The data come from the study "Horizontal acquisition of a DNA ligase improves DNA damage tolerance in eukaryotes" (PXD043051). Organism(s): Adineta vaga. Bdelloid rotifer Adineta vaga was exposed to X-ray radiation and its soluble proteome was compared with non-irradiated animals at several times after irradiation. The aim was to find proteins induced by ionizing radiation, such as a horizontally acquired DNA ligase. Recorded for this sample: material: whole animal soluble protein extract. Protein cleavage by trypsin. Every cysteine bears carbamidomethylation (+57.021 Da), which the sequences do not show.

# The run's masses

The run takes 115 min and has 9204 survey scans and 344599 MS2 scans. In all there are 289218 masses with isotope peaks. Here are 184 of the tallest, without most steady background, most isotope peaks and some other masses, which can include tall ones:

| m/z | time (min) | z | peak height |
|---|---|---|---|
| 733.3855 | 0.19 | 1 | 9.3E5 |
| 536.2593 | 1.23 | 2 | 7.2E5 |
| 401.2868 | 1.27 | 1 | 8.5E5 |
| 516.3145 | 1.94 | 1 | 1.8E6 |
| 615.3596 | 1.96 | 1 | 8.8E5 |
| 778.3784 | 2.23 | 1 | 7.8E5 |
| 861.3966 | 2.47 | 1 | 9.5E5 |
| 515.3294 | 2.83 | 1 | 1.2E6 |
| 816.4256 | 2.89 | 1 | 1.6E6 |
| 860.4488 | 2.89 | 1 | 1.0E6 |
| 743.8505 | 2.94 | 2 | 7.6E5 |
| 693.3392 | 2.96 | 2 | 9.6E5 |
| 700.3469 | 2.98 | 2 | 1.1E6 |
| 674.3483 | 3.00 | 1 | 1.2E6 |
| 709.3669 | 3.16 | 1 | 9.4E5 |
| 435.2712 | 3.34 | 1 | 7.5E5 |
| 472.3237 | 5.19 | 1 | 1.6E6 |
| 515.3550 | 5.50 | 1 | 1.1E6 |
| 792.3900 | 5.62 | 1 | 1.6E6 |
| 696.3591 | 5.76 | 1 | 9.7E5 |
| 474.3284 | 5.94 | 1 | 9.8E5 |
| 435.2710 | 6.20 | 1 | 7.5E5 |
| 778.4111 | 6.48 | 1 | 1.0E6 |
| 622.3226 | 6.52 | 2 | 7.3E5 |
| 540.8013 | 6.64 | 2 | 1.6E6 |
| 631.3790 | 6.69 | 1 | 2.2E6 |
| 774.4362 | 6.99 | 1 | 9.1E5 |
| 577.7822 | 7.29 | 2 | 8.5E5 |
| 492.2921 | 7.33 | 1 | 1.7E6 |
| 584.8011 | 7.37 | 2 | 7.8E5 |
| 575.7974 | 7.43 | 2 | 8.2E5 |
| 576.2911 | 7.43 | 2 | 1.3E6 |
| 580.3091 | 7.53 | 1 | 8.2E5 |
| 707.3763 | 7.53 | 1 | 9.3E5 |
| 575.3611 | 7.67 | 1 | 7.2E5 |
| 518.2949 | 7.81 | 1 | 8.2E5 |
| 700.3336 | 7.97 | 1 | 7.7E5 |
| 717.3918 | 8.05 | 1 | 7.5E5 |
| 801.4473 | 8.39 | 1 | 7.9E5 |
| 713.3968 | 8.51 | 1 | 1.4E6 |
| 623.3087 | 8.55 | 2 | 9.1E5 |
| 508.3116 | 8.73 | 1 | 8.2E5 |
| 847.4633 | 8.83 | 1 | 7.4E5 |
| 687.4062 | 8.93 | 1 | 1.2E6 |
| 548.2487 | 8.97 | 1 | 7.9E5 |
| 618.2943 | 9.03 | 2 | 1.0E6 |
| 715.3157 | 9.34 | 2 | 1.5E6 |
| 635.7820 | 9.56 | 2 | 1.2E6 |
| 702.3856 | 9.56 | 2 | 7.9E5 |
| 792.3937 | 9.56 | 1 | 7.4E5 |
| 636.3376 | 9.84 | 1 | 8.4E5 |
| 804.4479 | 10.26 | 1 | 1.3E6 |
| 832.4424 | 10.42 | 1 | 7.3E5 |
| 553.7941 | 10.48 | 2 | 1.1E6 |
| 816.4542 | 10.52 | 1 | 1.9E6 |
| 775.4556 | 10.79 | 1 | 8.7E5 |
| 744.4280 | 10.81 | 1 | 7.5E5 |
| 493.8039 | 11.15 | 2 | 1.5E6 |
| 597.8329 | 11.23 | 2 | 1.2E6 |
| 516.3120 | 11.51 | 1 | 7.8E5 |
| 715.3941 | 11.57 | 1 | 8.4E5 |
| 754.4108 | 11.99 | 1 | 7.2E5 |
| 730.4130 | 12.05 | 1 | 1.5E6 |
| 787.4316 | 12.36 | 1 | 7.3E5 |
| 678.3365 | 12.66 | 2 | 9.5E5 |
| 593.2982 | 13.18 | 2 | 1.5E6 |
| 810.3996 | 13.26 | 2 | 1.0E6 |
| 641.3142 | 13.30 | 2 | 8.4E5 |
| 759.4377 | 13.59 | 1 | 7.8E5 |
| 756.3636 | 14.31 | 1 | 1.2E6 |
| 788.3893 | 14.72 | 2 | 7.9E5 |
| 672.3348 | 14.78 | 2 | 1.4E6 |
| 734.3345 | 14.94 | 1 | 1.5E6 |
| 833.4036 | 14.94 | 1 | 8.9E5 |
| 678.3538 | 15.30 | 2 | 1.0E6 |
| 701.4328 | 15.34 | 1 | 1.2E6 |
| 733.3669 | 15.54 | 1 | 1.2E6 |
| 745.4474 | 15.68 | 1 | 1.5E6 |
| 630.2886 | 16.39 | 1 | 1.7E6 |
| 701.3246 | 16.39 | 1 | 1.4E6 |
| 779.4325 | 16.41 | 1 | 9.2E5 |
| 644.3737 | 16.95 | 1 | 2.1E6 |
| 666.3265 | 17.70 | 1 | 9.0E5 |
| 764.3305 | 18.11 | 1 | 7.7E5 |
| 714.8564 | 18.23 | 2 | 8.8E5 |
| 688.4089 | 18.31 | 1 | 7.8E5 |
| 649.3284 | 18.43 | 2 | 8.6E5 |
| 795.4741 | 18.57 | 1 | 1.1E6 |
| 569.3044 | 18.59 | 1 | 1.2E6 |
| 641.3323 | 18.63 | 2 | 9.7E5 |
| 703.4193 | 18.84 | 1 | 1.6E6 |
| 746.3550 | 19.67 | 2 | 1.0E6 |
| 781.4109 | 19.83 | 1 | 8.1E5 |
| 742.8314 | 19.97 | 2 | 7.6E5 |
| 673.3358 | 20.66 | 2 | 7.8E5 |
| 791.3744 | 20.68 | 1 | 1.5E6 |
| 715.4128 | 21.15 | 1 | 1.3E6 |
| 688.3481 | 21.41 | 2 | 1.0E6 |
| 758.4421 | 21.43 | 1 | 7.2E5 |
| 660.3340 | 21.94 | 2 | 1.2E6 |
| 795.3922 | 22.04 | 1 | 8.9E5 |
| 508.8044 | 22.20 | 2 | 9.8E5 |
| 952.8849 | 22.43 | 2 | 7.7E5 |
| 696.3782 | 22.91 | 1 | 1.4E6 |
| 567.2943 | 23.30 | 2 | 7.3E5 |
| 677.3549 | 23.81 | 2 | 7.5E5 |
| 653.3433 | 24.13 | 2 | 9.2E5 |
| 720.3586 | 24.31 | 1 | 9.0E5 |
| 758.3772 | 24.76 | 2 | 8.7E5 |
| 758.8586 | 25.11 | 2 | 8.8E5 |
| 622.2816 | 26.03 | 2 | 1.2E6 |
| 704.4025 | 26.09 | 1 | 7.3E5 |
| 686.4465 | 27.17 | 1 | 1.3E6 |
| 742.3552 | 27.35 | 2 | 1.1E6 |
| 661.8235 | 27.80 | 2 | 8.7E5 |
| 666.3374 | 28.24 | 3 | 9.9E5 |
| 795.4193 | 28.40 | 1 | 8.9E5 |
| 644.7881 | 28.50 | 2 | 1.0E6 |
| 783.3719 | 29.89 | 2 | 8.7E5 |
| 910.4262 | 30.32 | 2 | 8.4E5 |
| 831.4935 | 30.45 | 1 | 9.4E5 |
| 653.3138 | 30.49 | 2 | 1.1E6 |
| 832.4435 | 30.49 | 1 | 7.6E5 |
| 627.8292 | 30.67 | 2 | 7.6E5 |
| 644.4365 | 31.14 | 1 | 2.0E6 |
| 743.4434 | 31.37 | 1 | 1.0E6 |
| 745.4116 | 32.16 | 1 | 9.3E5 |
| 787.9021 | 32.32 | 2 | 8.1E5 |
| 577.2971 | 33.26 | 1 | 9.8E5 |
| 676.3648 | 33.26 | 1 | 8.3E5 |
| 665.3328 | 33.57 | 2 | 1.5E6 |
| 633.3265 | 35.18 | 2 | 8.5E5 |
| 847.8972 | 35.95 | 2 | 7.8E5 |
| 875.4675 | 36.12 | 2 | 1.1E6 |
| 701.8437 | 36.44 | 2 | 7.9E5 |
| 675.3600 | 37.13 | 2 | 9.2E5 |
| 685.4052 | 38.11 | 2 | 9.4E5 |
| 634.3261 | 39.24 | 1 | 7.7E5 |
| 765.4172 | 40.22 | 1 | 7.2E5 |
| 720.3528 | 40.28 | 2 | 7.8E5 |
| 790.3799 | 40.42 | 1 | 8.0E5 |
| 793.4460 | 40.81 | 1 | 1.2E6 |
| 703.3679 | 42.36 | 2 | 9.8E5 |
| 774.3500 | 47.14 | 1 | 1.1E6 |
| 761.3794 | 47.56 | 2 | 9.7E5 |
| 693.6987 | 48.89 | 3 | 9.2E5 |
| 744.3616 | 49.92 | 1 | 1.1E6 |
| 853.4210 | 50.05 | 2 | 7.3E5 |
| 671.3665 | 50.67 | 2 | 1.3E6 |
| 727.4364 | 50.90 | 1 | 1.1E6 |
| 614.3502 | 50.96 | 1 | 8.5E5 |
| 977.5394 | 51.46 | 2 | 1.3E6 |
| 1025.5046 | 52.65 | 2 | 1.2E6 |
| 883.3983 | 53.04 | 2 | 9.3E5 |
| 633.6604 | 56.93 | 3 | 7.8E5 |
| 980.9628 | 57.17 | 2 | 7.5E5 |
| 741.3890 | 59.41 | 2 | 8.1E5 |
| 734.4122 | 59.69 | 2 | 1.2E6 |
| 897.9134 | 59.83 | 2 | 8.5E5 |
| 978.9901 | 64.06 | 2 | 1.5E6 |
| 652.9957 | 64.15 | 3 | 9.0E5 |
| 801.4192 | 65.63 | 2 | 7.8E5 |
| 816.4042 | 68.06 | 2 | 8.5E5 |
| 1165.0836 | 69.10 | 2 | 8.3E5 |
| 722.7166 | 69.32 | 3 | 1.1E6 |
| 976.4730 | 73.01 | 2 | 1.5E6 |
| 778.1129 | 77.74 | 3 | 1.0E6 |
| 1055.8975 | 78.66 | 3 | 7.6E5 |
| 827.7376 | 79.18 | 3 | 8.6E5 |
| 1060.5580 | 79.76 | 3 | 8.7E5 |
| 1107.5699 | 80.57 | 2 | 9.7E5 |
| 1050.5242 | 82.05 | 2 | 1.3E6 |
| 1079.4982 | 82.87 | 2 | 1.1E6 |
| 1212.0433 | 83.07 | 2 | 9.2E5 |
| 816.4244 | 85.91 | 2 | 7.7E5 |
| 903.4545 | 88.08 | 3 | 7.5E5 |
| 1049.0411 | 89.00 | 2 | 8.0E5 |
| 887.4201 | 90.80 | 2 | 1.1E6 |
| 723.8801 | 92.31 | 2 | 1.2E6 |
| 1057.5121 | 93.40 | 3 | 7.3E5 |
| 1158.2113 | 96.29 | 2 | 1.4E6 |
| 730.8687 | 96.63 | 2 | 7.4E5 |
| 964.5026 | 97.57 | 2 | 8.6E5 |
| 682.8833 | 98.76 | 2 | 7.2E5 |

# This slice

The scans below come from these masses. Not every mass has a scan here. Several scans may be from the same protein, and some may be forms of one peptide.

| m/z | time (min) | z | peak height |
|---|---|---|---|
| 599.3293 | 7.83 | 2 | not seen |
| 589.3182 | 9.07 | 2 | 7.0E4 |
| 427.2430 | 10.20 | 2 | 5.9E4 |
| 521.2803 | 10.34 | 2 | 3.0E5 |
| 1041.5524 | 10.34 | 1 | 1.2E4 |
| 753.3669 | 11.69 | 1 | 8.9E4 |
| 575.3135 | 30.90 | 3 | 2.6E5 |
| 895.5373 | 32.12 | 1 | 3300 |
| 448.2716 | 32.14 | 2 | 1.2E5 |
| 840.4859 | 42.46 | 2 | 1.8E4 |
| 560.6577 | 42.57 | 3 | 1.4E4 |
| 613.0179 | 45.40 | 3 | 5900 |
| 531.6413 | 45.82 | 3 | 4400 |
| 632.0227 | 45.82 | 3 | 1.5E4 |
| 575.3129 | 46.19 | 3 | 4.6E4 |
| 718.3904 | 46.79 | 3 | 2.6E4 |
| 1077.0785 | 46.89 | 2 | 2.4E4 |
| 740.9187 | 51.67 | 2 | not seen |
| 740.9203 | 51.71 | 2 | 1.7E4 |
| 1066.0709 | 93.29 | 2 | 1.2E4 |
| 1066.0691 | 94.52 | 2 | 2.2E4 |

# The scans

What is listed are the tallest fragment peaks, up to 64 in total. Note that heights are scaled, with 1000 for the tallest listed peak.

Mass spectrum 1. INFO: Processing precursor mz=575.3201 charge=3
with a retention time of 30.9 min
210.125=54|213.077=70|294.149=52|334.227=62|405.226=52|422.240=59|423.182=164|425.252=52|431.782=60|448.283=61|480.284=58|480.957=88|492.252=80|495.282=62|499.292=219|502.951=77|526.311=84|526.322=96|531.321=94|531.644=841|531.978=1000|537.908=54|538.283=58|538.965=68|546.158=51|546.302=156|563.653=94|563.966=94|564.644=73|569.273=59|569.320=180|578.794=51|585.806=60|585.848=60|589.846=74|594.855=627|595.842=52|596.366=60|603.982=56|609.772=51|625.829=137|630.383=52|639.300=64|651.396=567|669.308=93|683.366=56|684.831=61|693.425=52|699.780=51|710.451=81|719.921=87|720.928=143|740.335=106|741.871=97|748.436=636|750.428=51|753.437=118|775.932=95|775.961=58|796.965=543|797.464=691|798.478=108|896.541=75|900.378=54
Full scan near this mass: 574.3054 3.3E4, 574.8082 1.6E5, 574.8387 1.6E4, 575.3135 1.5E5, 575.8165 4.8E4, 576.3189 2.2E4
Labelled peaks: 531.321 [y5]; 798.478 [y8 +GPI]; 526.322 [y10++ +RP]; 594.855 [y11++ +H]; 651.396 [y12++ +I]; 719.921 [y13++ +H]; 480.284 [y13+++]; 748.436 [y14++ +G]; 499.292 [y14+++]; 796.965 [y15++ +P]; 531.644 [y15+++]; 423.182 [b4]; 492.252 [b9++]; 625.829 [b12++ +PIG]; 585.848 [y11-H2O++]; 569.320 [p-H2O+++]; 405.226 [int PGHI]; 422.240 [int PGPIG]; 531.978 [y15+++ iso1]; 797.464 [y15++ iso1]
Ranked matches:
1. MPGHIHRPGPIGIVSR	firm, 99%

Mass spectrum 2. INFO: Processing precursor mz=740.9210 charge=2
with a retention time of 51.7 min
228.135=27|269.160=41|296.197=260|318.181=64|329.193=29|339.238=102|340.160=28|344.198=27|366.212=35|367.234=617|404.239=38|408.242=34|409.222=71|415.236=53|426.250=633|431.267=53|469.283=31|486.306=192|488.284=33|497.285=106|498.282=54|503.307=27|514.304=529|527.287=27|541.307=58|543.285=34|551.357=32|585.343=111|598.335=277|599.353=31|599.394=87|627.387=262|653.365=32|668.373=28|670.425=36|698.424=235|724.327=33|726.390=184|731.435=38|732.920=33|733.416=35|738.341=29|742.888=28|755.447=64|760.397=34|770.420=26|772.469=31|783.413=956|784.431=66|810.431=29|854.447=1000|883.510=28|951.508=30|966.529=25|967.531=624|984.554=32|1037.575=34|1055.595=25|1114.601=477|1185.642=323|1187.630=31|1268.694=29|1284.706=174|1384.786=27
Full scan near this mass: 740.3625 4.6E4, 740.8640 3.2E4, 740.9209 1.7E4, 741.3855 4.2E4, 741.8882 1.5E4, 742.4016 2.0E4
Labelled peaks: 329.193 [y3 +PGR]; 426.250 [y4 +P]; 497.285 [y5 +A]; 598.335 [y6 +T]; 726.390 [y7 +Q]; 783.413 [y8 +G]; 854.447 [y9 +A]; 967.531 [y10 +I]; 1114.601 [y11 +F]; 1185.642 [y12 +A]; 1284.706 [y13 +V]; 296.197 [b3 +PVV]; 367.234 [b4 +A]; 514.304 [b5 +F]; 627.387 [b6 +I]; 698.424 [b7 +A]; 755.447 [b8 +G]; 883.510 [b9 +Q]; 984.554 [b10 +T]; 1055.595 [b11 +A]; 409.222 [y4-NH3]; 1037.575 [b11-H2O]; 339.238 [a4]; 486.306 [a5]; 599.394 [a6]; 670.425 [a7]; 318.181 [int VAF]; 431.267 [int VAFI]
Ranked matches:
1. PVVAFIAGQTAPPGR	firm, 99%

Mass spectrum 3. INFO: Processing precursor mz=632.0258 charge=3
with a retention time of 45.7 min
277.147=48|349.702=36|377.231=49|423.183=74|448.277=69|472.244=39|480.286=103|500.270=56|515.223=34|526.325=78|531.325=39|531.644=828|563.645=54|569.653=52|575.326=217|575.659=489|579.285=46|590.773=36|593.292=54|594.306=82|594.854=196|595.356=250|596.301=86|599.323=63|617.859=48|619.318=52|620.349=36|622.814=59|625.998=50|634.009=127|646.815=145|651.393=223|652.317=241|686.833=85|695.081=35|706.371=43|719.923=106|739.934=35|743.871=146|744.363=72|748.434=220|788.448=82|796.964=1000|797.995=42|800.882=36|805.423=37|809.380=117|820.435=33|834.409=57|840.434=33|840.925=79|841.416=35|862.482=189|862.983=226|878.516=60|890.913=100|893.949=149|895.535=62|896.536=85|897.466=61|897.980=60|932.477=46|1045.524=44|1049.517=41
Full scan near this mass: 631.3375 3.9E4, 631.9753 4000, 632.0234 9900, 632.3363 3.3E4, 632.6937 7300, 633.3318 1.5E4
Relative to scan 1, this peptide measures about 170.12 Da heavier. Shared peaks include that scan's y5, y10++, y11++, y12++, y13++, y14++, y15++ and y15+++. Moved by the same mass: that scan's b4 to 593.292 (b6 here).
Labelled peaks: 531.325 [y5]; 895.535 [y9]; 448.277 [y9++]; 526.325 [y10++ +R]; 594.854 [y11++ +H]; 651.393 [y12++ +I]; 719.923 [y13++ +H]; 748.434 [y14++ +G]; 796.964 [y15++ +P]; 531.644 [y15+++]; 862.482 [y16++ +M]; 575.326 [y16+++]; 593.292 [b6]; 706.371 [b7 +I]; 500.270 [b9++ +HR]; 878.516 [y9-NH3]; 739.934 [y14-NH3++]; 788.448 [y15-NH3++]; 423.183 [int MPGH]; 595.356 [y11++ iso1]; 862.983 [y16++ iso1]
Ranked matches:
1. GIMPGHIHRPGPIGIVSR	firm, 99%

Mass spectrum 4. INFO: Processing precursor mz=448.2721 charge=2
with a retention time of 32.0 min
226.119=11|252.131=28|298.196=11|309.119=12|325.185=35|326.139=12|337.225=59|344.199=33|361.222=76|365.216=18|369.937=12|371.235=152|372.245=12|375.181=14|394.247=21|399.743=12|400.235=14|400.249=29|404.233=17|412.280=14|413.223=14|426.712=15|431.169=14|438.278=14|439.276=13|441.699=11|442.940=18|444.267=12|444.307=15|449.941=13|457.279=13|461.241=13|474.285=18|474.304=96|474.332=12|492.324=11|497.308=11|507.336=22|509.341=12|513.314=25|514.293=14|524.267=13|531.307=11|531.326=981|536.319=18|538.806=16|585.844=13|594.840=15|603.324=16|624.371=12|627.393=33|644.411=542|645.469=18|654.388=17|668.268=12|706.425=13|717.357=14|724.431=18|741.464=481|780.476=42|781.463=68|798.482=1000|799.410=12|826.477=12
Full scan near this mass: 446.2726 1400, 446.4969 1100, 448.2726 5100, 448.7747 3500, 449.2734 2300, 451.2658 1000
Labelled peaks: 361.222 [y3 +VSR]; 474.304 [y4 +I]; 531.326 [y5 +G]; 644.411 [y6 +I]; 741.464 [y7 +P]; 371.235 [y7++]; 798.482 [y8 +G]; 399.743 [y8++]; 252.131 [b3 +PGP]; 365.216 [b4 +I]; 344.199 [y3-NH3]; 457.279 [y4-NH3]; 513.314 [y5-H2O]; 514.293 [y5-NH3]; 627.393 [y6-NH3]; 724.431 [y7-NH3]; 780.476 [y8-H2O]; 781.463 [y8-NH3]; 404.233 [b5-H2O]; 337.225 [a4]; 325.185 [int GPIG]
Ranked matches:
1. PGPIGIVSR	firm, 99%

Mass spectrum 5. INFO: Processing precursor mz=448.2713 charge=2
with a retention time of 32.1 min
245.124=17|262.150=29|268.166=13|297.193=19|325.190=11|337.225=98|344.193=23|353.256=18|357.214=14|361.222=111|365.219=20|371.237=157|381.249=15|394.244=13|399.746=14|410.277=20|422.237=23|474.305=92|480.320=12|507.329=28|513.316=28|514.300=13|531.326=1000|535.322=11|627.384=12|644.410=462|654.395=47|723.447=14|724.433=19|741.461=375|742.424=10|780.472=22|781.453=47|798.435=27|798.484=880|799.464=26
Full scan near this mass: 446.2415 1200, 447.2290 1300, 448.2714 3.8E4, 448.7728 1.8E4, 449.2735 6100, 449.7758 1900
The same precursor as scan 4 and at about the same time. The peaks in common include scan 4's y3, y4, y5, y6, y7, y7++, y8 and y8++.
Labelled peaks: 262.150 [y2 +SR]; 361.222 [y3 +V]; 474.305 [y4 +I]; 531.326 [y5 +G]; 644.410 [y6 +I]; 741.461 [y7 +P]; 371.237 [y7++]; 798.484 [y8 +G]; 399.746 [y8++]; 365.219 [b4]; 422.237 [b5 +G]; 535.322 [b6 +I]; 245.124 [y2-NH3]; 344.193 [y3-NH3]; 513.316 [y5-H2O]; 514.300 [y5-NH3]; 627.384 [y6-NH3]; 723.447 [y7-H2O]; 724.433 [y7-NH3]; 780.472 [y8-H2O]; 781.453 [y8-NH3]; 337.225 [a4]; 394.244 [a5]; 507.329 [a6]; 268.166 [int GPI]; 325.190 [int GPIG]; 357.214 [int GIVS]; 381.249 [int PIGI]; 480.320 [int PIGIV]
Ranked matches:
1. PGPIGIVSR	firm, 99%

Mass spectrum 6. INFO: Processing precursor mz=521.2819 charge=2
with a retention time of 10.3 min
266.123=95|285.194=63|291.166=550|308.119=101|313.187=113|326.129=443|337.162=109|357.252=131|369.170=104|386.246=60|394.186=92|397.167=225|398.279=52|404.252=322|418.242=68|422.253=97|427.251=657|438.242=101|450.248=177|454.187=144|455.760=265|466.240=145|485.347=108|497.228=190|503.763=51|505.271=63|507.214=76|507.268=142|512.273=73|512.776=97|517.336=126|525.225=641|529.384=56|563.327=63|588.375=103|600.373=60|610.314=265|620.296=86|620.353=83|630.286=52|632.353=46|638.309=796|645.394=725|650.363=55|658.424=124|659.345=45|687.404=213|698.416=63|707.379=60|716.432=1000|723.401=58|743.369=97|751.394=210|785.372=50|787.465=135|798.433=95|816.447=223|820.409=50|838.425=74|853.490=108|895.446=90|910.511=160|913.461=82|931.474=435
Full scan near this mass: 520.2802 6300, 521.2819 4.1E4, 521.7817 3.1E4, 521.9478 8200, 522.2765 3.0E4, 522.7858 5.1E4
Labelled peaks: 291.166 [y3 +SGK]; 404.252 [y4 +I]; 517.336 [y5 +I]; 588.375 [y6 +A]; 645.394 [y7 +G]; 716.432 [y8 +A]; 853.490 [y9 +H]; 427.251 [y9++]; 910.511 [y10 +G]; 455.760 [y10++]; 326.129 [b3 +MGH]; 397.167 [b4 +A]; 454.187 [b5 +G]; 525.225 [b6 +A]; 638.309 [b7 +I]; 751.394 [b8 +I]; 838.425 [b9 +S]; 895.446 [b10 +G]; 698.416 [y8-H2O]; 418.242 [y9-H2O++]; 308.119 [b3-H2O]; 507.214 [b6-H2O]; 620.296 [b7-H2O]; 820.409 [b9-H2O]; 369.170 [a4]; 497.228 [a6]; 610.314 [a7]; 723.401 [a8]; 512.273 [p-H2O++]; 266.123 [int GHA]; 313.187 [int AGAI]; 337.162 [int HAGA]
Ranked matches:
1. MGHAGAIISGK	firm, 99%

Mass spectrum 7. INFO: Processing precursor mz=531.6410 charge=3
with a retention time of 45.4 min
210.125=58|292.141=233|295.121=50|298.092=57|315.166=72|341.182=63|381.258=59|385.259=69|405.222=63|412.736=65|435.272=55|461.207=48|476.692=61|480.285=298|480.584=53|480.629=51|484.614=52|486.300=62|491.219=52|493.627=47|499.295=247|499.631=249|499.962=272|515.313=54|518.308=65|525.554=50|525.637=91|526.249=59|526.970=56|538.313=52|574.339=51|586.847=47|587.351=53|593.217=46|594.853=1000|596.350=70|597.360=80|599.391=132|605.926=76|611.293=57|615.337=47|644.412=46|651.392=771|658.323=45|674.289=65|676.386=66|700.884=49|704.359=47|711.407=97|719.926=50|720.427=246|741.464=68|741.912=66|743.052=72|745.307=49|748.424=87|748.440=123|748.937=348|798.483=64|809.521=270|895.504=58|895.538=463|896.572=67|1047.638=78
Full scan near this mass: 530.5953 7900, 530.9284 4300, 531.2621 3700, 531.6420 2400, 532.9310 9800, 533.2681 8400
Against scan 1, the neutral mass is about 131.04 Da lighter. Shared peaks include scan 1's y8, y11++, y12++, y13++, y13+++, y14++ and y14+++. Shifted by that mass: scan 1's b4 to 292.141 (b3 here).
Labelled peaks: 644.412 [y6]; 741.464 [y7 +P]; 798.483 [y8 +G]; 895.538 [y9 +P]; 594.853 [y11++ +HR]; 651.392 [y12++ +I]; 719.926 [y13++ +H]; 480.285 [y13+++]; 748.440 [y14++ +G]; 499.295 [y14+++]; 292.141 [b3 +PGH]; 405.222 [b4 +I]; 711.407 [y13-NH3++]; 341.182 [b6-NH3++]; 525.637 [p-H2O+++]; 499.631 [y14+++ iso1]; 499.962 [y14+++ iso2]
Ranked matches:
1. PGHIHRPGPIGIVSR	firm, 99%

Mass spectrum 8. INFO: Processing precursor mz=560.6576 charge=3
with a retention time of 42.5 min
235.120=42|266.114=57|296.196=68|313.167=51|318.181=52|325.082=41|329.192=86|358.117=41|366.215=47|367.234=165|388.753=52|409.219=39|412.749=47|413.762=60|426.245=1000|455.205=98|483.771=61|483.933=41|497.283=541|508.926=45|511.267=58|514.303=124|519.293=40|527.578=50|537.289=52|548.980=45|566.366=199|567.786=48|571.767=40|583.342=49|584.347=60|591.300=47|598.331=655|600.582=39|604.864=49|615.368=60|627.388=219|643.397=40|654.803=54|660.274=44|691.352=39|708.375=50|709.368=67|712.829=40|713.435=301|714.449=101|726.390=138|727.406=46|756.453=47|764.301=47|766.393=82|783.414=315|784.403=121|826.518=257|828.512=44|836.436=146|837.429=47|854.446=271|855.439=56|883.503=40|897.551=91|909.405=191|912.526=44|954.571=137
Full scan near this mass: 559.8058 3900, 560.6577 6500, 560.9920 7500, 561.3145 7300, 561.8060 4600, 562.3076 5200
Compared with scan 2, this peptide measures about 199.12 Da heavier. Recurring here: that scan's y3, y4, y5, y6, y7, y8 and y9. Moved by the same mass: that scan's b4 to 566.366 (b6 here), b5 to 713.435 (b7 here), b6 to 826.518 (b8 here), b7 to 897.551 (b9 here), b8 to 954.571 (b10 here).
Labelled peaks: 329.192 [y3 +PGR]; 426.245 [y4 +P]; 497.283 [y5 +A]; 598.331 [y6 +T]; 726.390 [y7 +Q]; 783.414 [y8 +G]; 854.446 [y9 +A]; 566.366 [b6]; 713.435 [b7 +F]; 826.518 [b8 +I]; 413.762 [b8++]; 897.551 [b9 +A]; 954.571 [b10 +G]; 409.219 [y4-NH3]; 708.375 [y7-H2O]; 709.368 [y7-NH3]; 766.393 [y8-NH3]; 836.436 [y9-H2O]; 837.429 [y9-NH3]; 583.342 [b12-H2O++]; 296.196 [int PVV]; 318.181 [int VAF]; 367.234 [int PVVA]; 514.303 [int PVVAF]; 627.388 [int PVVAFI]
Ranked matches:
1. AKPVVAFIAGQTAPPGR	firm, 99%

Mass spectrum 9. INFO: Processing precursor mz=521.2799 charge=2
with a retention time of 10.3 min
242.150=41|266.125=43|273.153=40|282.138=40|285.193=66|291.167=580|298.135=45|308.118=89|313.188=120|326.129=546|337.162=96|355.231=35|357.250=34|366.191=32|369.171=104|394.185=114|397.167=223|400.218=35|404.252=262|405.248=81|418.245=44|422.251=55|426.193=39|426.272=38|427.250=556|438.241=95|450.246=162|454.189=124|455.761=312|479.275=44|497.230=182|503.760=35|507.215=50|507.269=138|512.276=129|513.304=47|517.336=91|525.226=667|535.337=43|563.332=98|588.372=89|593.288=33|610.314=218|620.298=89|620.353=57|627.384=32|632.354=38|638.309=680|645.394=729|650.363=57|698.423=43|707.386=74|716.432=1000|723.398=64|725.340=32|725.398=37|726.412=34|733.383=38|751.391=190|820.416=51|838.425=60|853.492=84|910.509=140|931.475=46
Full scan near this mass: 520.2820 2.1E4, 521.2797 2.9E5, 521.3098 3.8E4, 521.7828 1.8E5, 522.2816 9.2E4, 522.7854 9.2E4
The same precursor as scan 6 and at about the same time. Shared peaks include scan 6's y5, y6, y7, y8, y9, y9++, y10 and y10++.
Labelled peaks: 291.167 [y3 +SGK]; 404.252 [y4 +I]; 517.336 [y5 +I]; 588.372 [y6 +A]; 645.394 [y7 +G]; 716.432 [y8 +A]; 853.492 [y9 +H]; 427.250 [y9++]; 910.509 [y10 +G]; 455.761 [y10++]; 326.129 [b3 +MGH]; 397.167 [b4 +A]; 454.189 [b5 +G]; 525.226 [b6 +A]; 638.309 [b7 +I]; 751.391 [b8 +I]; 838.425 [b9 +S]; 627.384 [y7-H2O]; 698.423 [y8-H2O]; 418.245 [y9-H2O++]; 308.118 [b3-H2O]; 507.215 [b6-H2O]; 620.298 [b7-H2O]; 733.383 [b8-H2O]; 820.416 [b9-H2O]; 298.135 [a3]; 369.171 [a4]; 426.193 [a5]; 497.230 [a6]; 610.314 [a7]; 723.398 [a8]; 512.276 [p-H2O++]; 242.150 [int GAI]; 266.125 [int GHA]; 313.188 [int AGAI]; 337.162 [int HAGA]
Ranked matches:
1. MGHAGAIISGK	firm, 99%

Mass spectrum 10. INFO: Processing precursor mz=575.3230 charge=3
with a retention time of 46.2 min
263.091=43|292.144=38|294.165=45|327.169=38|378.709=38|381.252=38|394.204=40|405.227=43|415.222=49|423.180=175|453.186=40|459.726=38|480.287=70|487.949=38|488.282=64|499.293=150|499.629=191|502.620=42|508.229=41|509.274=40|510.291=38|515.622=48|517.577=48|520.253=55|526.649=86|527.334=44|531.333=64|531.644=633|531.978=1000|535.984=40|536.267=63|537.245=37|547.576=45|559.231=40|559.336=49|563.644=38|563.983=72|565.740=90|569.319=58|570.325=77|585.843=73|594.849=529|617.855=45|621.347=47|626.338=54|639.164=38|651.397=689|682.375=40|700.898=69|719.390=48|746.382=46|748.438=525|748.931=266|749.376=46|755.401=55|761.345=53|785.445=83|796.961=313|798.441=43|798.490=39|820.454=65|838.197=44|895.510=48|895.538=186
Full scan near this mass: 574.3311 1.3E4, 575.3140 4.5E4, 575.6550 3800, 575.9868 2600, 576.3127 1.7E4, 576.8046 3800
Same precursor as scan 1, but 15 min later. Shared peaks include scan 1's y8, y11++, y12++, y13+++, y14++, y14+++, y15++ and y15+++.
Labelled peaks: 531.333 [y5]; 798.490 [y8 +GPI]; 895.538 [y9 +P]; 594.849 [y11++ +HR]; 651.397 [y12++ +I]; 480.287 [y13+++ +H]; 748.438 [y14++ +G]; 499.293 [y14+++]; 796.961 [y15++ +P]; 531.644 [y15+++]; 423.180 [b4]; 536.267 [b5 +I]; 415.222 [b7++ +HR]; 682.375 [b13++]; 585.843 [y11-H2O++]; 569.319 [p-H2O+++]; 292.144 [int PGH]; 381.252 [int PIGI]; 405.227 [int PGHI]; 499.629 [y14+++ iso1]; 531.978 [y15+++ iso1]
Ranked matches:
1. MPGHIHRPGPIGIVSR	firm, 99%

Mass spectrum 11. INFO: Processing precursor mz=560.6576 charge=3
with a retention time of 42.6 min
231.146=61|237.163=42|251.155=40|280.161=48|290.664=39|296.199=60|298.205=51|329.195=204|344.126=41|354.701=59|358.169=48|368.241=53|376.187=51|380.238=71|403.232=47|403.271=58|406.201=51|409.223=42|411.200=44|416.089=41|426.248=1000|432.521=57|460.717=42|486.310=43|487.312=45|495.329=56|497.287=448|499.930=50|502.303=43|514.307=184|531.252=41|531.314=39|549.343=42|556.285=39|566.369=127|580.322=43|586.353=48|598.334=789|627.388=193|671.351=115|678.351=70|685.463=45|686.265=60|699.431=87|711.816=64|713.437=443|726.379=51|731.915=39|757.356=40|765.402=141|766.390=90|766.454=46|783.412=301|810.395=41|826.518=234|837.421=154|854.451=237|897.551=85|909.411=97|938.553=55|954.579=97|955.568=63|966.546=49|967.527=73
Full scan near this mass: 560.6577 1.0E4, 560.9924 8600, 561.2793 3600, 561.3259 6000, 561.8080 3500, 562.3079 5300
Same precursor as scan 8 and at about the same time. The peaks in common include that scan's b10, y3, y4, y5, y6, y7, y8 and y9.
Labelled peaks: 329.195 [y3 +PGR]; 426.248 [y4 +P]; 497.287 [y5 +A]; 598.334 [y6 +T]; 726.379 [y7 +Q]; 783.412 [y8 +G]; 854.451 [y9 +A]; 967.527 [y10 +I]; 495.329 [b5]; 566.369 [b6 +A]; 713.437 [b7 +F]; 826.518 [b8 +I]; 897.551 [b9 +A]; 954.579 [b10 +G]; 409.223 [y4-NH3]; 580.322 [y6-H2O]; 290.664 [y6-H2O++]; 765.402 [y8-H2O]; 766.390 [y8-NH3]; 837.421 [y9-NH3]; 731.915 [y15-H2O++]; 280.161 [b3-NH3]; 549.343 [b6-NH3]; 296.199 [int PVV]; 403.232 [int AFIA]; 514.307 [int PVVAF]; 627.388 [int PVVAFI]
Ranked matches:
1. AKPVVAFIAGQTAPPGR	firm, 99%

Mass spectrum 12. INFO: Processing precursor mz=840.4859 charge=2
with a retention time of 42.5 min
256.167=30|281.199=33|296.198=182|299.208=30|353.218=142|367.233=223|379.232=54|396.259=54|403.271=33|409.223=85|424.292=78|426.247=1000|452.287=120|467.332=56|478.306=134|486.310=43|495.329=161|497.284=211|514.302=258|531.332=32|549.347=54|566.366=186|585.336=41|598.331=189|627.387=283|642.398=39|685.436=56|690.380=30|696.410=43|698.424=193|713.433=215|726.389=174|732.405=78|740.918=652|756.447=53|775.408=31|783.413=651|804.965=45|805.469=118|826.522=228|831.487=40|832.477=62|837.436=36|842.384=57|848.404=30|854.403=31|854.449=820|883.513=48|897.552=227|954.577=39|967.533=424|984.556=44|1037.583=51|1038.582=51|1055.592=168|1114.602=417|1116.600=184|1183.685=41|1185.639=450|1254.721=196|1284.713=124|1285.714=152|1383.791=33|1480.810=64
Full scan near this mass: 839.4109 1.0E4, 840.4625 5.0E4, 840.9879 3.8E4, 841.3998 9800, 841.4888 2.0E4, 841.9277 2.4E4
Same neutral mass as scan 8, in a different charge state and at about the same time. Shared peaks include that scan's b9, b10, y4, y5, y6, y7, y8 and y9.
Labelled peaks: 426.247 [y4]; 497.284 [y5 +A]; 598.331 [y6 +T]; 726.389 [y7 +Q]; 783.413 [y8 +G]; 854.449 [y9 +A]; 967.533 [y10 +I]; 1114.602 [y11 +F]; 1185.639 [y12 +A]; 1284.713 [y13 +V]; 740.918 [y15++ +PV]; 804.965 [y16++ +K]; 396.259 [b4]; 495.329 [b5 +V]; 566.366 [b6 +A]; 713.433 [b7 +F]; 826.522 [b8 +I]; 897.552 [b9 +A]; 954.577 [b10 +G]; 1183.685 [b12 +QT]; 1254.721 [b13 +A]; 409.223 [y4-NH3]; 732.405 [y15-NH3++]; 379.232 [b4-NH3]; 478.306 [b5-NH3]; 696.410 [b7-NH3]; 467.332 [a5]; 685.436 [a7]; 296.198 [int PVV]; 367.233 [int PVVA]; 424.292 [int KPVV]; 514.302 [int PVVAF]; 627.387 [int PVVAFI]; 1285.714 [y13 iso1]
Ranked matches:
1. AKPVVAFIAGQTAPPGR	firm, 99%

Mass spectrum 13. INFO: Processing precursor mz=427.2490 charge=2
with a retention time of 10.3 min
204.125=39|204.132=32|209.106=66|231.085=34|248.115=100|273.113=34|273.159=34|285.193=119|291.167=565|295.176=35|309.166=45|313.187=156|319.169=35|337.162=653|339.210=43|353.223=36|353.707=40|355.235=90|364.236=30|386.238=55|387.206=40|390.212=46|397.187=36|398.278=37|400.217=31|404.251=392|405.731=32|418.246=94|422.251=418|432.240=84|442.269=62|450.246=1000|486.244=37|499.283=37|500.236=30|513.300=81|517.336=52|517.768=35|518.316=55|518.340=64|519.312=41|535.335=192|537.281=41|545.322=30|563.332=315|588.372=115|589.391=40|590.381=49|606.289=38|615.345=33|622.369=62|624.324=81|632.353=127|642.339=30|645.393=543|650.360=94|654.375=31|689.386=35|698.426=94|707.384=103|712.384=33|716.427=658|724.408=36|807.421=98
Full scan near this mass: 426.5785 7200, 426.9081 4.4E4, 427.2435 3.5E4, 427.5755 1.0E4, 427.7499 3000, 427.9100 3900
Relative to scan 9, this peptide measures about 188.06 Da lighter. Recurring here: scan 9's y3, y4, y5, y6, y7 and y8. Shifted by that mass: scan 9's b4 to 209.106 (b2 here), b6 to 337.162 (b4 here), b7 to 450.246 (b5 here), b8 to 563.332 (b6 here), b9 to 650.360 (b7 here).
Labelled peaks: 204.132 [y2 +GK]; 291.167 [y3 +S]; 404.251 [y4 +I]; 517.336 [y5 +I]; 588.372 [y6 +A]; 645.393 [y7 +G]; 716.427 [y8 +A]; 209.106 [b2 +HA]; 337.162 [b4 +GA]; 450.246 [b5 +I]; 563.332 [b6 +I]; 650.360 [b7 +S]; 707.384 [b8 +G]; 273.159 [y3-H2O]; 386.238 [y4-H2O]; 698.426 [y8-H2O]; 248.115 [b3-H2O]; 432.240 [b5-H2O]; 545.322 [b6-H2O]; 632.353 [b7-H2O]; 309.166 [a4]; 422.251 [a5]; 535.335 [a6]; 622.369 [a7]; 418.246 [p-H2O++]; 313.187 [int AGAI]; 355.235 [int GAII]
Ranked matches:
1. HAGAIISGK	firm, 99%

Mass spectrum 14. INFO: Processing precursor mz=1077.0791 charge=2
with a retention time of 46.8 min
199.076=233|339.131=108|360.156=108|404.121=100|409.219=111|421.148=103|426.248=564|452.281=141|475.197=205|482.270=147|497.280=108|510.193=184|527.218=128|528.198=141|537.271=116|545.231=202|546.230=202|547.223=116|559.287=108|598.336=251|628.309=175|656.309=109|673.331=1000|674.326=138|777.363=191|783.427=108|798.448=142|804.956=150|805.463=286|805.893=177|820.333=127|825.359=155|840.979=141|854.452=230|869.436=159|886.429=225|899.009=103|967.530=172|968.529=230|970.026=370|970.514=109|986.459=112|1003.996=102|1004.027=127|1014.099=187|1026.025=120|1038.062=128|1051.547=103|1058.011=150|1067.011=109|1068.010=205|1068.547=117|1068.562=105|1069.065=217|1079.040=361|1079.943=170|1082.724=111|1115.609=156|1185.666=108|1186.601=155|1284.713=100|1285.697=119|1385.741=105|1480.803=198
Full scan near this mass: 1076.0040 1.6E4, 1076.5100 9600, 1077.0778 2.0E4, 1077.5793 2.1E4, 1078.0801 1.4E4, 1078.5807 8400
Against scan 12, this peptide measures about 473.19 Da heavier. The peaks in common include scan 12's y4, y5, y6, y9, y10, y13 and y16++. Moved by the same mass: scan 12's b4 to 869.436 (b9 here), b5 to 968.529 (b10 here), b7 to 1186.601 (b12 here).
Labelled peaks: 426.248 [y4]; 497.280 [y5 +A]; 598.336 [y6 +T]; 854.452 [y9 +AGQ]; 967.530 [y10 +I]; 1284.713 [y13 +VAF]; 1480.803 [y15 +PV]; 804.956 [y16++ +K]; 360.156 [b4]; 545.231 [b6 +NA]; 673.331 [b7 +K]; 869.436 [b9 +PV]; 968.529 [b10 +V]; 1186.601 [b12 +AF]; 409.219 [y4-NH3]; 527.218 [b6-H2O]; 528.198 [b6-NH3]; 656.309 [b7-NH3]; 1068.562 [p-NH3++]; 805.463 [y16++ iso1]; 1069.065 [p-NH3++ iso1]
Ranked matches:
1. NTGSNAKPVVAFIAGQTAPPGR	good, 90%

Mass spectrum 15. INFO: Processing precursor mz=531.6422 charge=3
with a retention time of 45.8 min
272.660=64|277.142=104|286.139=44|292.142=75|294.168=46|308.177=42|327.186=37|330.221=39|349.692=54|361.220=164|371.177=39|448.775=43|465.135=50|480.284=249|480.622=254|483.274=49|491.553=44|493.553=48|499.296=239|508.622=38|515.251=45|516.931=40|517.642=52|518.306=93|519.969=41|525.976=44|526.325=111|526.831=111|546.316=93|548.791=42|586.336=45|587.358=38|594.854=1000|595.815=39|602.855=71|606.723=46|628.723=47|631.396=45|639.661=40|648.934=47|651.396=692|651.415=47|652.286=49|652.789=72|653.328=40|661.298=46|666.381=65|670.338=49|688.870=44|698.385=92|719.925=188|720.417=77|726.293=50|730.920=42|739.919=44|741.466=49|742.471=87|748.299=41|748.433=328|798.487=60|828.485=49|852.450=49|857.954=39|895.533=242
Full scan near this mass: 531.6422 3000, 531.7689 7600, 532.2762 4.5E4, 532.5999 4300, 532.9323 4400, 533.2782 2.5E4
Same precursor as scan 7 and at about the same time. Shared peaks include scan 7's y8, y9, y11++, y12++, y13++, y13+++, y14++ and y14+++.
Labelled peaks: 361.220 [y3 +VSR]; 741.466 [y7]; 798.487 [y8 +G]; 895.533 [y9 +P]; 526.325 [y10++ +R]; 594.854 [y11++ +H]; 651.396 [y12++ +I]; 719.925 [y13++ +H]; 480.284 [y13+++]; 748.433 [y14++ +G]; 499.296 [y14+++]; 292.142 [b3 +PGH]; 698.385 [b6 +IHR]; 349.692 [b6++]; 852.450 [b8 +PG]; 666.381 [b13++]; 586.336 [y11-NH3++]; 739.919 [y14-NH3++]; 525.976 [p-NH3+++]; 294.168 [int HR]; 480.622 [y13+++ iso1]; 526.831 [y10++ iso1]
Ranked matches:
1. PGHIHRPGPIGIVSR	firm, 99%

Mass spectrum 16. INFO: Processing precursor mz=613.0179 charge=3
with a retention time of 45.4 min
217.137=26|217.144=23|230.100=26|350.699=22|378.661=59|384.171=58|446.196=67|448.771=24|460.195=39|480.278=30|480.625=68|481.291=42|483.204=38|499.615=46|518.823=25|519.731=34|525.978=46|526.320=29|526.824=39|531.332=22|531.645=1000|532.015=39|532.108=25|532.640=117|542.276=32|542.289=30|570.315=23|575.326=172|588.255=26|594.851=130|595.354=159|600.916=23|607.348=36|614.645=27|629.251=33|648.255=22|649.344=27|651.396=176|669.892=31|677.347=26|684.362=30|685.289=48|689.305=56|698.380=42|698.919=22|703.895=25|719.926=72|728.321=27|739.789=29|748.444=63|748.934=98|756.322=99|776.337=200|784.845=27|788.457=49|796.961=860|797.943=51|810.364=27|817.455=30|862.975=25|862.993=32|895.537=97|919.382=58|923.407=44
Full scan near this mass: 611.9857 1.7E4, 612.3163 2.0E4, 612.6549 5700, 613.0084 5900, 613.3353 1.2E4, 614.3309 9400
Against scan 3, the neutral mass is about 57.02 Da lighter. Shared peaks include scan 3's y10++, y11++, y12++, y13++, y14++, y15++, y15+++ and y16+++. Shifted by that mass: scan 3's b7 to 649.344 (b6 here).
Labelled peaks: 531.332 [y5]; 895.537 [y9]; 526.320 [y10++ +R]; 594.851 [y11++ +H]; 651.396 [y12++ +I]; 719.926 [y13++ +H]; 748.444 [y14++ +G]; 796.961 [y15++ +P]; 531.645 [y15+++]; 575.326 [y16+++ +M]; 649.344 [b6]; 788.457 [b15++]; 217.137 [a2]; 607.348 [p-NH3+++]; 595.354 [y11++ iso1]
Ranked matches:
1. IMPGHIHRPGPIGIVSR	firm, 99%

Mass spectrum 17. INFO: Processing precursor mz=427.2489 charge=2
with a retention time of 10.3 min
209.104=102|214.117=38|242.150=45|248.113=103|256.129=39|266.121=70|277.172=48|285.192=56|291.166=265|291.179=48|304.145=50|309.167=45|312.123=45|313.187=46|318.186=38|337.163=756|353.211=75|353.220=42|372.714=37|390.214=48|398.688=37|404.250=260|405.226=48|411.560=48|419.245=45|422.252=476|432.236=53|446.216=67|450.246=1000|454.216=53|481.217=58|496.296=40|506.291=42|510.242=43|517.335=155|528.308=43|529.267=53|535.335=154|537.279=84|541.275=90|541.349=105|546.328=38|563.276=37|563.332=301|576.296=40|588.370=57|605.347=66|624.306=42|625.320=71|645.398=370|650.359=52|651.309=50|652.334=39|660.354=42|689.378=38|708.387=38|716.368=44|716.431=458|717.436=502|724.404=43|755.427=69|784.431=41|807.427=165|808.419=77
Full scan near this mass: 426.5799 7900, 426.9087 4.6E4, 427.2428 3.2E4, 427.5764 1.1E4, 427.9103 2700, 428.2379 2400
The same precursor as scan 13 and at about the same time. Recurring here: that scan's b6, b7, y3, y4, y5, y6, y7 and y8.
Labelled peaks: 291.166 [y3 +SGK]; 404.250 [y4 +I]; 517.335 [y5 +I]; 588.370 [y6 +A]; 645.398 [y7 +G]; 716.431 [y8 +A]; 209.104 [b2 +HA]; 266.121 [b3 +G]; 337.163 [b4 +A]; 450.246 [b5 +I]; 563.332 [b6 +I]; 650.359 [b7 +S]; 248.113 [b3-H2O]; 432.236 [b5-H2O]; 689.378 [b8-H2O]; 309.167 [a4]; 422.252 [a5]; 535.335 [a6]; 242.150 [int GAI]; 313.187 [int AGAI]
Ranked matches:
1. HAGAIISGK	firm, 99%

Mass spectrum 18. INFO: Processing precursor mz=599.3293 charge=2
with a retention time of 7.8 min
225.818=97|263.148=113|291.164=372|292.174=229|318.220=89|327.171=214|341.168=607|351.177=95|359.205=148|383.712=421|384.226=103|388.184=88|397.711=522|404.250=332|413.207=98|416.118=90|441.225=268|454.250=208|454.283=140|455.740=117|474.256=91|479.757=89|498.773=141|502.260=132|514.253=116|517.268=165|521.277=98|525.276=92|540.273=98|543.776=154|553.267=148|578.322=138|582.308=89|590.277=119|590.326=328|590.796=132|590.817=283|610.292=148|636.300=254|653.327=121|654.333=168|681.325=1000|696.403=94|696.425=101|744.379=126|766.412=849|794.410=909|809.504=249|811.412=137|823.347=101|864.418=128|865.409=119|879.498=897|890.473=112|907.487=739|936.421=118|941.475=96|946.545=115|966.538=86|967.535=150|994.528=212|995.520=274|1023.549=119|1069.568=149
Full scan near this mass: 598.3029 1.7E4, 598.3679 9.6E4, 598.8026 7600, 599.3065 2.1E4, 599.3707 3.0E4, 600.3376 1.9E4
Relative to scan 6, the neutral mass is about 156.09 Da heavier. Shared peaks include that scan's y3 and y4. Moved by the same mass: that scan's b4 to 553.267 (b5 here), b5 to 610.292 (b6 here), b6 to 681.325 (b7 here), b7 to 794.410 (b8 here), b8 to 907.487 (b9 here).
Labelled peaks: 291.164 [y3 +SGK]; 404.250 [y4 +I]; 521.277 [y11++]; 553.267 [b5]; 610.292 [b6 +G]; 681.325 [b7 +A]; 341.168 [b7++]; 794.410 [b8 +I]; 397.711 [b8++]; 907.487 [b9 +I]; 454.250 [b9++]; 994.528 [b10 +S]; 1023.549 [y11-H2O]; 890.473 [b9-NH3]; 517.268 [b11-H2O++]; 525.276 [a5]; 653.327 [a7]; 766.412 [a8]; 879.498 [a9]; 966.538 [a10]; 590.326 [p-H2O++]; 590.817 [p-NH3++]
Ranked matches:
1. RMGHAGAIISGK	good, 85%

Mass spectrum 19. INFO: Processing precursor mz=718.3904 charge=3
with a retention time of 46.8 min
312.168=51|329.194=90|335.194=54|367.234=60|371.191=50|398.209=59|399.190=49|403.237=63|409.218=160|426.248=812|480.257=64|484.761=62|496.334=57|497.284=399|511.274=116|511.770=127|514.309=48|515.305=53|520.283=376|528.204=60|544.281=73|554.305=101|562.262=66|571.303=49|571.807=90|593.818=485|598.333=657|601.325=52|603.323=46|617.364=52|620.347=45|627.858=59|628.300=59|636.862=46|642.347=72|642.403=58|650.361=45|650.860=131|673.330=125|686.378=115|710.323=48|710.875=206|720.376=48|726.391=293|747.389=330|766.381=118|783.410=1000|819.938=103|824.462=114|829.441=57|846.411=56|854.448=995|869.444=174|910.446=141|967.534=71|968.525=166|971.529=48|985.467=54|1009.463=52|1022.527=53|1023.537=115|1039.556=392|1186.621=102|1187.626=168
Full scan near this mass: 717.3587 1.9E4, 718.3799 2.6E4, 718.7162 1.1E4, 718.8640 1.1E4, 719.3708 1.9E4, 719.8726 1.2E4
Same neutral mass as scan 14, at another charge and at about the same time. Shared peaks include that scan's b9, b10, b12, y4, y5, y6, y9 and y10.
Labelled peaks: 329.194 [y3 +PGR]; 426.248 [y4 +P]; 497.284 [y5 +A]; 598.333 [y6 +T]; 726.391 [y7 +Q]; 783.410 [y8 +G]; 854.448 [y9 +A]; 967.534 [y10 +I]; 673.330 [b7]; 869.444 [b9 +PV]; 968.525 [b10 +V]; 484.761 [b10++]; 1039.556 [b11 +A]; 520.283 [b11++]; 1186.621 [b12 +F]; 593.818 [b12++]; 650.361 [b13++ +I]; 312.168 [y3-NH3]; 409.218 [y4-NH3]; 480.257 [y5-NH3]; 766.381 [y8-NH3]; 528.204 [b6-NH3]; 1022.527 [b11-NH3]; 511.274 [b11-H2O++]; 511.770 [b11-NH3++]; 819.938 [b17-H2O++]; 367.234 [int PVVA]; 403.237 [int AFIA]
Ranked matches:
1. NTGSNAKPVVAFIAGQTAPPGR	firm, 99%

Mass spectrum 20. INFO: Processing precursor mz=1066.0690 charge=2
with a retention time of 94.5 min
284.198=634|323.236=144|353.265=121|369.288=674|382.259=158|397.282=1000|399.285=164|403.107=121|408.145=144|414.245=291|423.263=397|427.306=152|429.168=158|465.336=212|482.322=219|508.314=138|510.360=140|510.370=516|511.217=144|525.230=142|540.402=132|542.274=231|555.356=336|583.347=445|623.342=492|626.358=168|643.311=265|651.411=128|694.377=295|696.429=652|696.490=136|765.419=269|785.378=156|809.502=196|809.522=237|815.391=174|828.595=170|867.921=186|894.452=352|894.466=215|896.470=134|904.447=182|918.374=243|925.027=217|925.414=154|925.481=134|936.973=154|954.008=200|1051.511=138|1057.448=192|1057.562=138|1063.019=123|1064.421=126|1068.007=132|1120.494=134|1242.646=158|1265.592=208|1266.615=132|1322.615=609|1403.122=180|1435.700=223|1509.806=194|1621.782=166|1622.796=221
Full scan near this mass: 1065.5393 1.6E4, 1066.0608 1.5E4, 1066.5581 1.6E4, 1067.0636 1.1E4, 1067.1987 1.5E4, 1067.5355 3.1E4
Labelled peaks: 423.263 [y3 +YLK]; 623.342 [y5 +AE]; 694.377 [y6 +A]; 765.419 [y7 +A]; 894.452 [y8 +E]; 1265.592 [y12]; 1322.615 [y13 +G]; 1435.700 [y14 +I]; 1621.782 [y16 +GE]; 867.921 [y17++ +I]; 284.198 [b3 +GII]; 397.282 [b4 +L]; 510.370 [b5 +I]; 696.429 [b7 +GE]; 809.522 [b8 +I]; 369.288 [a4]; 1057.562 [p-NH3++]; 1622.796 [y16 iso1]
Ranked matches:
1. GIILIGEIGGNAEEAAAEYLK	firm, 99%

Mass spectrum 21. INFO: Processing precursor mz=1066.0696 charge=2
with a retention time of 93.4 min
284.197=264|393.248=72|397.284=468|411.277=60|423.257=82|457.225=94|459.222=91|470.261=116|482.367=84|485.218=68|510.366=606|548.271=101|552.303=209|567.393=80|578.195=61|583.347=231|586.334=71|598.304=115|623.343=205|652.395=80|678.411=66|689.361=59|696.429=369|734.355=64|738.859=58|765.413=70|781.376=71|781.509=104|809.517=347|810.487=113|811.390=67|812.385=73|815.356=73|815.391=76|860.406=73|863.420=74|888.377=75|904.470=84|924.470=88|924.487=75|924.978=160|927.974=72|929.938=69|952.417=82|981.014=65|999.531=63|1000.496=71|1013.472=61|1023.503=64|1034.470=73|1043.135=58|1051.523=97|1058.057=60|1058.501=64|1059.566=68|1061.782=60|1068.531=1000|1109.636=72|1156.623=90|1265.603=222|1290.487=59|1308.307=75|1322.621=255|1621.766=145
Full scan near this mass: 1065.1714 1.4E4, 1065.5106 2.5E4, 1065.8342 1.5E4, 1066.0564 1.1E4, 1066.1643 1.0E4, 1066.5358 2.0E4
Same precursor as scan 20. The peaks in common include scan 20's b7, b8, y3, y5, y7, y12, y13 and y16.
Labelled peaks: 423.257 [y3 +YLK]; 552.303 [y4 +E]; 623.343 [y5 +A]; 765.413 [y7 +AA]; 1023.503 [y9 +EE]; 1265.603 [y12 +GNA]; 1322.621 [y13 +G]; 1621.766 [y16 +GEI]; 811.390 [y16++]; 924.470 [y18++ +LI]; 981.014 [y19++ +I]; 284.197 [b3 +GII]; 397.284 [b4 +L]; 510.366 [b5 +I]; 567.393 [b6 +G]; 696.429 [b7 +E]; 809.517 [b8 +I]; 678.411 [b7-H2O]; 482.367 [a5]; 924.978 [y18++ iso1]
Ranked matches:
1. GIILIGEIGGNAEEAAAEYLK	firm, 99%

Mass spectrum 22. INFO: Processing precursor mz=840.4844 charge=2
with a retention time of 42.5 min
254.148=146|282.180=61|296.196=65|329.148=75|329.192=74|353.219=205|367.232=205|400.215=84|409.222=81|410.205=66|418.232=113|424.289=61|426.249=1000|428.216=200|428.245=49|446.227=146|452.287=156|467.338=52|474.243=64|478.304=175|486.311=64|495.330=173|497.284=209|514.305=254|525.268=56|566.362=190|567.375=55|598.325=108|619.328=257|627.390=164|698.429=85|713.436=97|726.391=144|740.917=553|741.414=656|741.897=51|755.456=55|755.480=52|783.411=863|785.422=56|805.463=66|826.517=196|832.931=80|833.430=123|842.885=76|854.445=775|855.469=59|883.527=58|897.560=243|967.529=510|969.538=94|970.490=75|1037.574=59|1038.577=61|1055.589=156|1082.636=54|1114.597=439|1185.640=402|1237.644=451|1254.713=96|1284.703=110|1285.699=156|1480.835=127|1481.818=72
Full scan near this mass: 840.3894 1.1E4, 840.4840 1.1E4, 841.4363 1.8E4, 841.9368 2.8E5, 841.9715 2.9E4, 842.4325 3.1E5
The same precursor as scan 12 and at about the same time. Recurring here: scan 12's y7, y8, y9, y10, y11, y12, y13 and y15++.
Labelled peaks: 329.192 [y3 +PGR]; 426.249 [y4 +P]; 497.284 [y5 +A]; 598.325 [y6 +T]; 726.391 [y7 +Q]; 783.411 [y8 +G]; 854.445 [y9 +A]; 967.529 [y10 +I]; 1114.597 [y11 +F]; 1185.640 [y12 +A]; 1284.703 [y13 +V]; 1480.835 [y15 +PV]; 740.917 [y15++]; 495.330 [b5]; 566.362 [b6 +A]; 713.436 [b7 +F]; 826.517 [b8 +I]; 897.560 [b9 +A]; 1082.636 [b11 +GQ]; 1254.713 [b13 +TA]; 409.222 [y4-NH3]; 478.304 [b5-NH3]; 296.196 [int PVV]; 367.232 [int PVVA]; 424.289 [int KPVV]; 514.305 [int PVVAF]; 627.390 [int PVVAFI]; 741.414 [y15++ iso1]; 1285.699 [y13 iso1]
Ranked matches:
1. AKPVVAFIAGQTAPPGR	firm, 99%

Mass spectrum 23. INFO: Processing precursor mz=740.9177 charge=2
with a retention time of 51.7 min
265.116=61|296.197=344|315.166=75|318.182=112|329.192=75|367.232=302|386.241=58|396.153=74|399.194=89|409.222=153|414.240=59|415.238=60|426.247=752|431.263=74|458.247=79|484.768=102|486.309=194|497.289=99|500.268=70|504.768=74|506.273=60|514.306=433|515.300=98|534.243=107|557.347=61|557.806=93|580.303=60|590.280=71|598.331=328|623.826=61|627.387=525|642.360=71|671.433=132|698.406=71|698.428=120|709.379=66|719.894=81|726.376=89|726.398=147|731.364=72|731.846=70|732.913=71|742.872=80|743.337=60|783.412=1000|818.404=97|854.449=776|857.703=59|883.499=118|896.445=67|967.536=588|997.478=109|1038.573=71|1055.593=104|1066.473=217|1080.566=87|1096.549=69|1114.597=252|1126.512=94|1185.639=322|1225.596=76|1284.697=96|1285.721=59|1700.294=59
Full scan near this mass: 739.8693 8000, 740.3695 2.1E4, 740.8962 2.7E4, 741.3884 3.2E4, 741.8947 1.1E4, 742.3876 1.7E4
The same precursor as scan 2 and at about the same time. Recurring here: scan 2's y6, y7, y8, y9, y10, y11, y12 and y13.
Labelled peaks: 329.192 [y3 +PGR]; 426.247 [y4 +P]; 497.289 [y5 +A]; 598.331 [y6 +T]; 726.398 [y7 +Q]; 783.412 [y8 +G]; 854.449 [y9 +A]; 967.536 [y10 +I]; 1114.597 [y11 +F]; 557.806 [y11++]; 1185.639 [y12 +A]; 1284.697 [y13 +V]; 296.197 [b3 +PVV]; 367.232 [b4 +A]; 514.306 [b5 +F]; 627.387 [b6 +I]; 698.428 [b7 +A]; 883.499 [b9 +GQ]; 1055.593 [b11 +TA]; 409.222 [y4-NH3]; 1038.573 [b11-NH3]; 486.309 [a5]; 318.182 [int VAF]; 431.263 [int VAFI]
Ranked matches:
1. PVVAFIAGQTAPPGR	firm, 99%

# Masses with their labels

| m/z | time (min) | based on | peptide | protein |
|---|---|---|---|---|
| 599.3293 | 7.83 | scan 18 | RMGHAGAIISGK | Succinate--CoA ligase [ADP/GDP-forming] subunit alpha, mitochondrial (A0A815P1R3) |
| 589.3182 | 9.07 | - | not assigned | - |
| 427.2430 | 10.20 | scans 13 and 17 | HAGAIISGK | Succinate--CoA ligase [ADP/GDP-forming] subunit alpha, mitochondrial (A0A815P1R3) |
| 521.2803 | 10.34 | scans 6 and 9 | MGHAGAIISGK | Succinate--CoA ligase [ADP/GDP-forming] subunit alpha, mitochondrial (A0A815P1R3) |
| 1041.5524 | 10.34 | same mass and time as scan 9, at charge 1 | MGHAGAIISGK | Succinate--CoA ligase [ADP/GDP-forming] subunit alpha, mitochondrial (A0A815P1R3) |
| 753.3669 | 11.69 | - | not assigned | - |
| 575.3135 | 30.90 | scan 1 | MPGHIHRPGPIGIVSR | Succinate--CoA ligase [ADP/GDP-forming] subunit alpha, mitochondrial (A0A815P1R3) |
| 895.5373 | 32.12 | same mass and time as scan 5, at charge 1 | PGPIGIVSR | Succinate--CoA ligase [ADP/GDP-forming] subunit alpha, mitochondrial (A0A815P1R3) |
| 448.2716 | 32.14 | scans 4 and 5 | PGPIGIVSR | Succinate--CoA ligase [ADP/GDP-forming] subunit alpha, mitochondrial (A0A815P1R3) |
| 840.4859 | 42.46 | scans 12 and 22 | AKPVVAFIAGQTAPPGR | Succinate--CoA ligase [ADP/GDP-forming] subunit alpha, mitochondrial (A0A815P1R3) |
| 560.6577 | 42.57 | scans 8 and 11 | AKPVVAFIAGQTAPPGR | Succinate--CoA ligase [ADP/GDP-forming] subunit alpha, mitochondrial (A0A815P1R3) |
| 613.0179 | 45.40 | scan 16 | IMPGHIHRPGPIGIVSR | Succinate--CoA ligase [ADP/GDP-forming] subunit alpha, mitochondrial (A0A815P1R3) |
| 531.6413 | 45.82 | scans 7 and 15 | PGHIHRPGPIGIVSR | Succinate--CoA ligase [ADP/GDP-forming] subunit alpha, mitochondrial (A0A815P1R3) |
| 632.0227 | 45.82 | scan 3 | GIMPGHIHRPGPIGIVSR | Succinate--CoA ligase [ADP/GDP-forming] subunit alpha, mitochondrial (A0A815P1R3) |
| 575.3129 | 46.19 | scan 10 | MPGHIHRPGPIGIVSR | Succinate--CoA ligase [ADP/GDP-forming] subunit alpha, mitochondrial (A0A815P1R3) |
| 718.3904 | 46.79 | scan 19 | NTGSNAKPVVAFIAGQTAPPGR | Succinate--CoA ligase [ADP/GDP-forming] subunit alpha, mitochondrial (A0A815P1R3) |
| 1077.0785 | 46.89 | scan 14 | NTGSNAKPVVAFIAGQTAPPGR | Succinate--CoA ligase [ADP/GDP-forming] subunit alpha, mitochondrial (A0A815P1R3) |
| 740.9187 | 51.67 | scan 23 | PVVAFIAGQTAPPGR | Succinate--CoA ligase [ADP/GDP-forming] subunit alpha, mitochondrial (A0A815P1R3) |
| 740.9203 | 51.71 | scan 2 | PVVAFIAGQTAPPGR | Succinate--CoA ligase [ADP/GDP-forming] subunit alpha, mitochondrial (A0A815P1R3) |
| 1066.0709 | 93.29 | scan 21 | GIILIGEIGGNAEEAAAEYLK | Succinate--CoA ligase [ADP/GDP-forming] subunit alpha, mitochondrial (A0A815P1R3) |
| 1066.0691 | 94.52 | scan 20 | GIILIGEIGGNAEEAAAEYLK | Succinate--CoA ligase [ADP/GDP-forming] subunit alpha, mitochondrial (A0A815P1R3) |

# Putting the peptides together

- Scans 1, 2, 3, 4, 5, 6, 7, 8, 9, 10, 11, 12, 13, 14, 15, 16, 17, 18, 19, 20, 21, 22 and 23: 12 peptides of Succinate--CoA ligase [ADP/GDP-forming] subunit alpha, mitochondrial (EDS130_LOCUS38964, A0A815P1R3, Adineta ricciae). These scans cover residues 183-200, 250-270 and 273-306 of its 371 residues.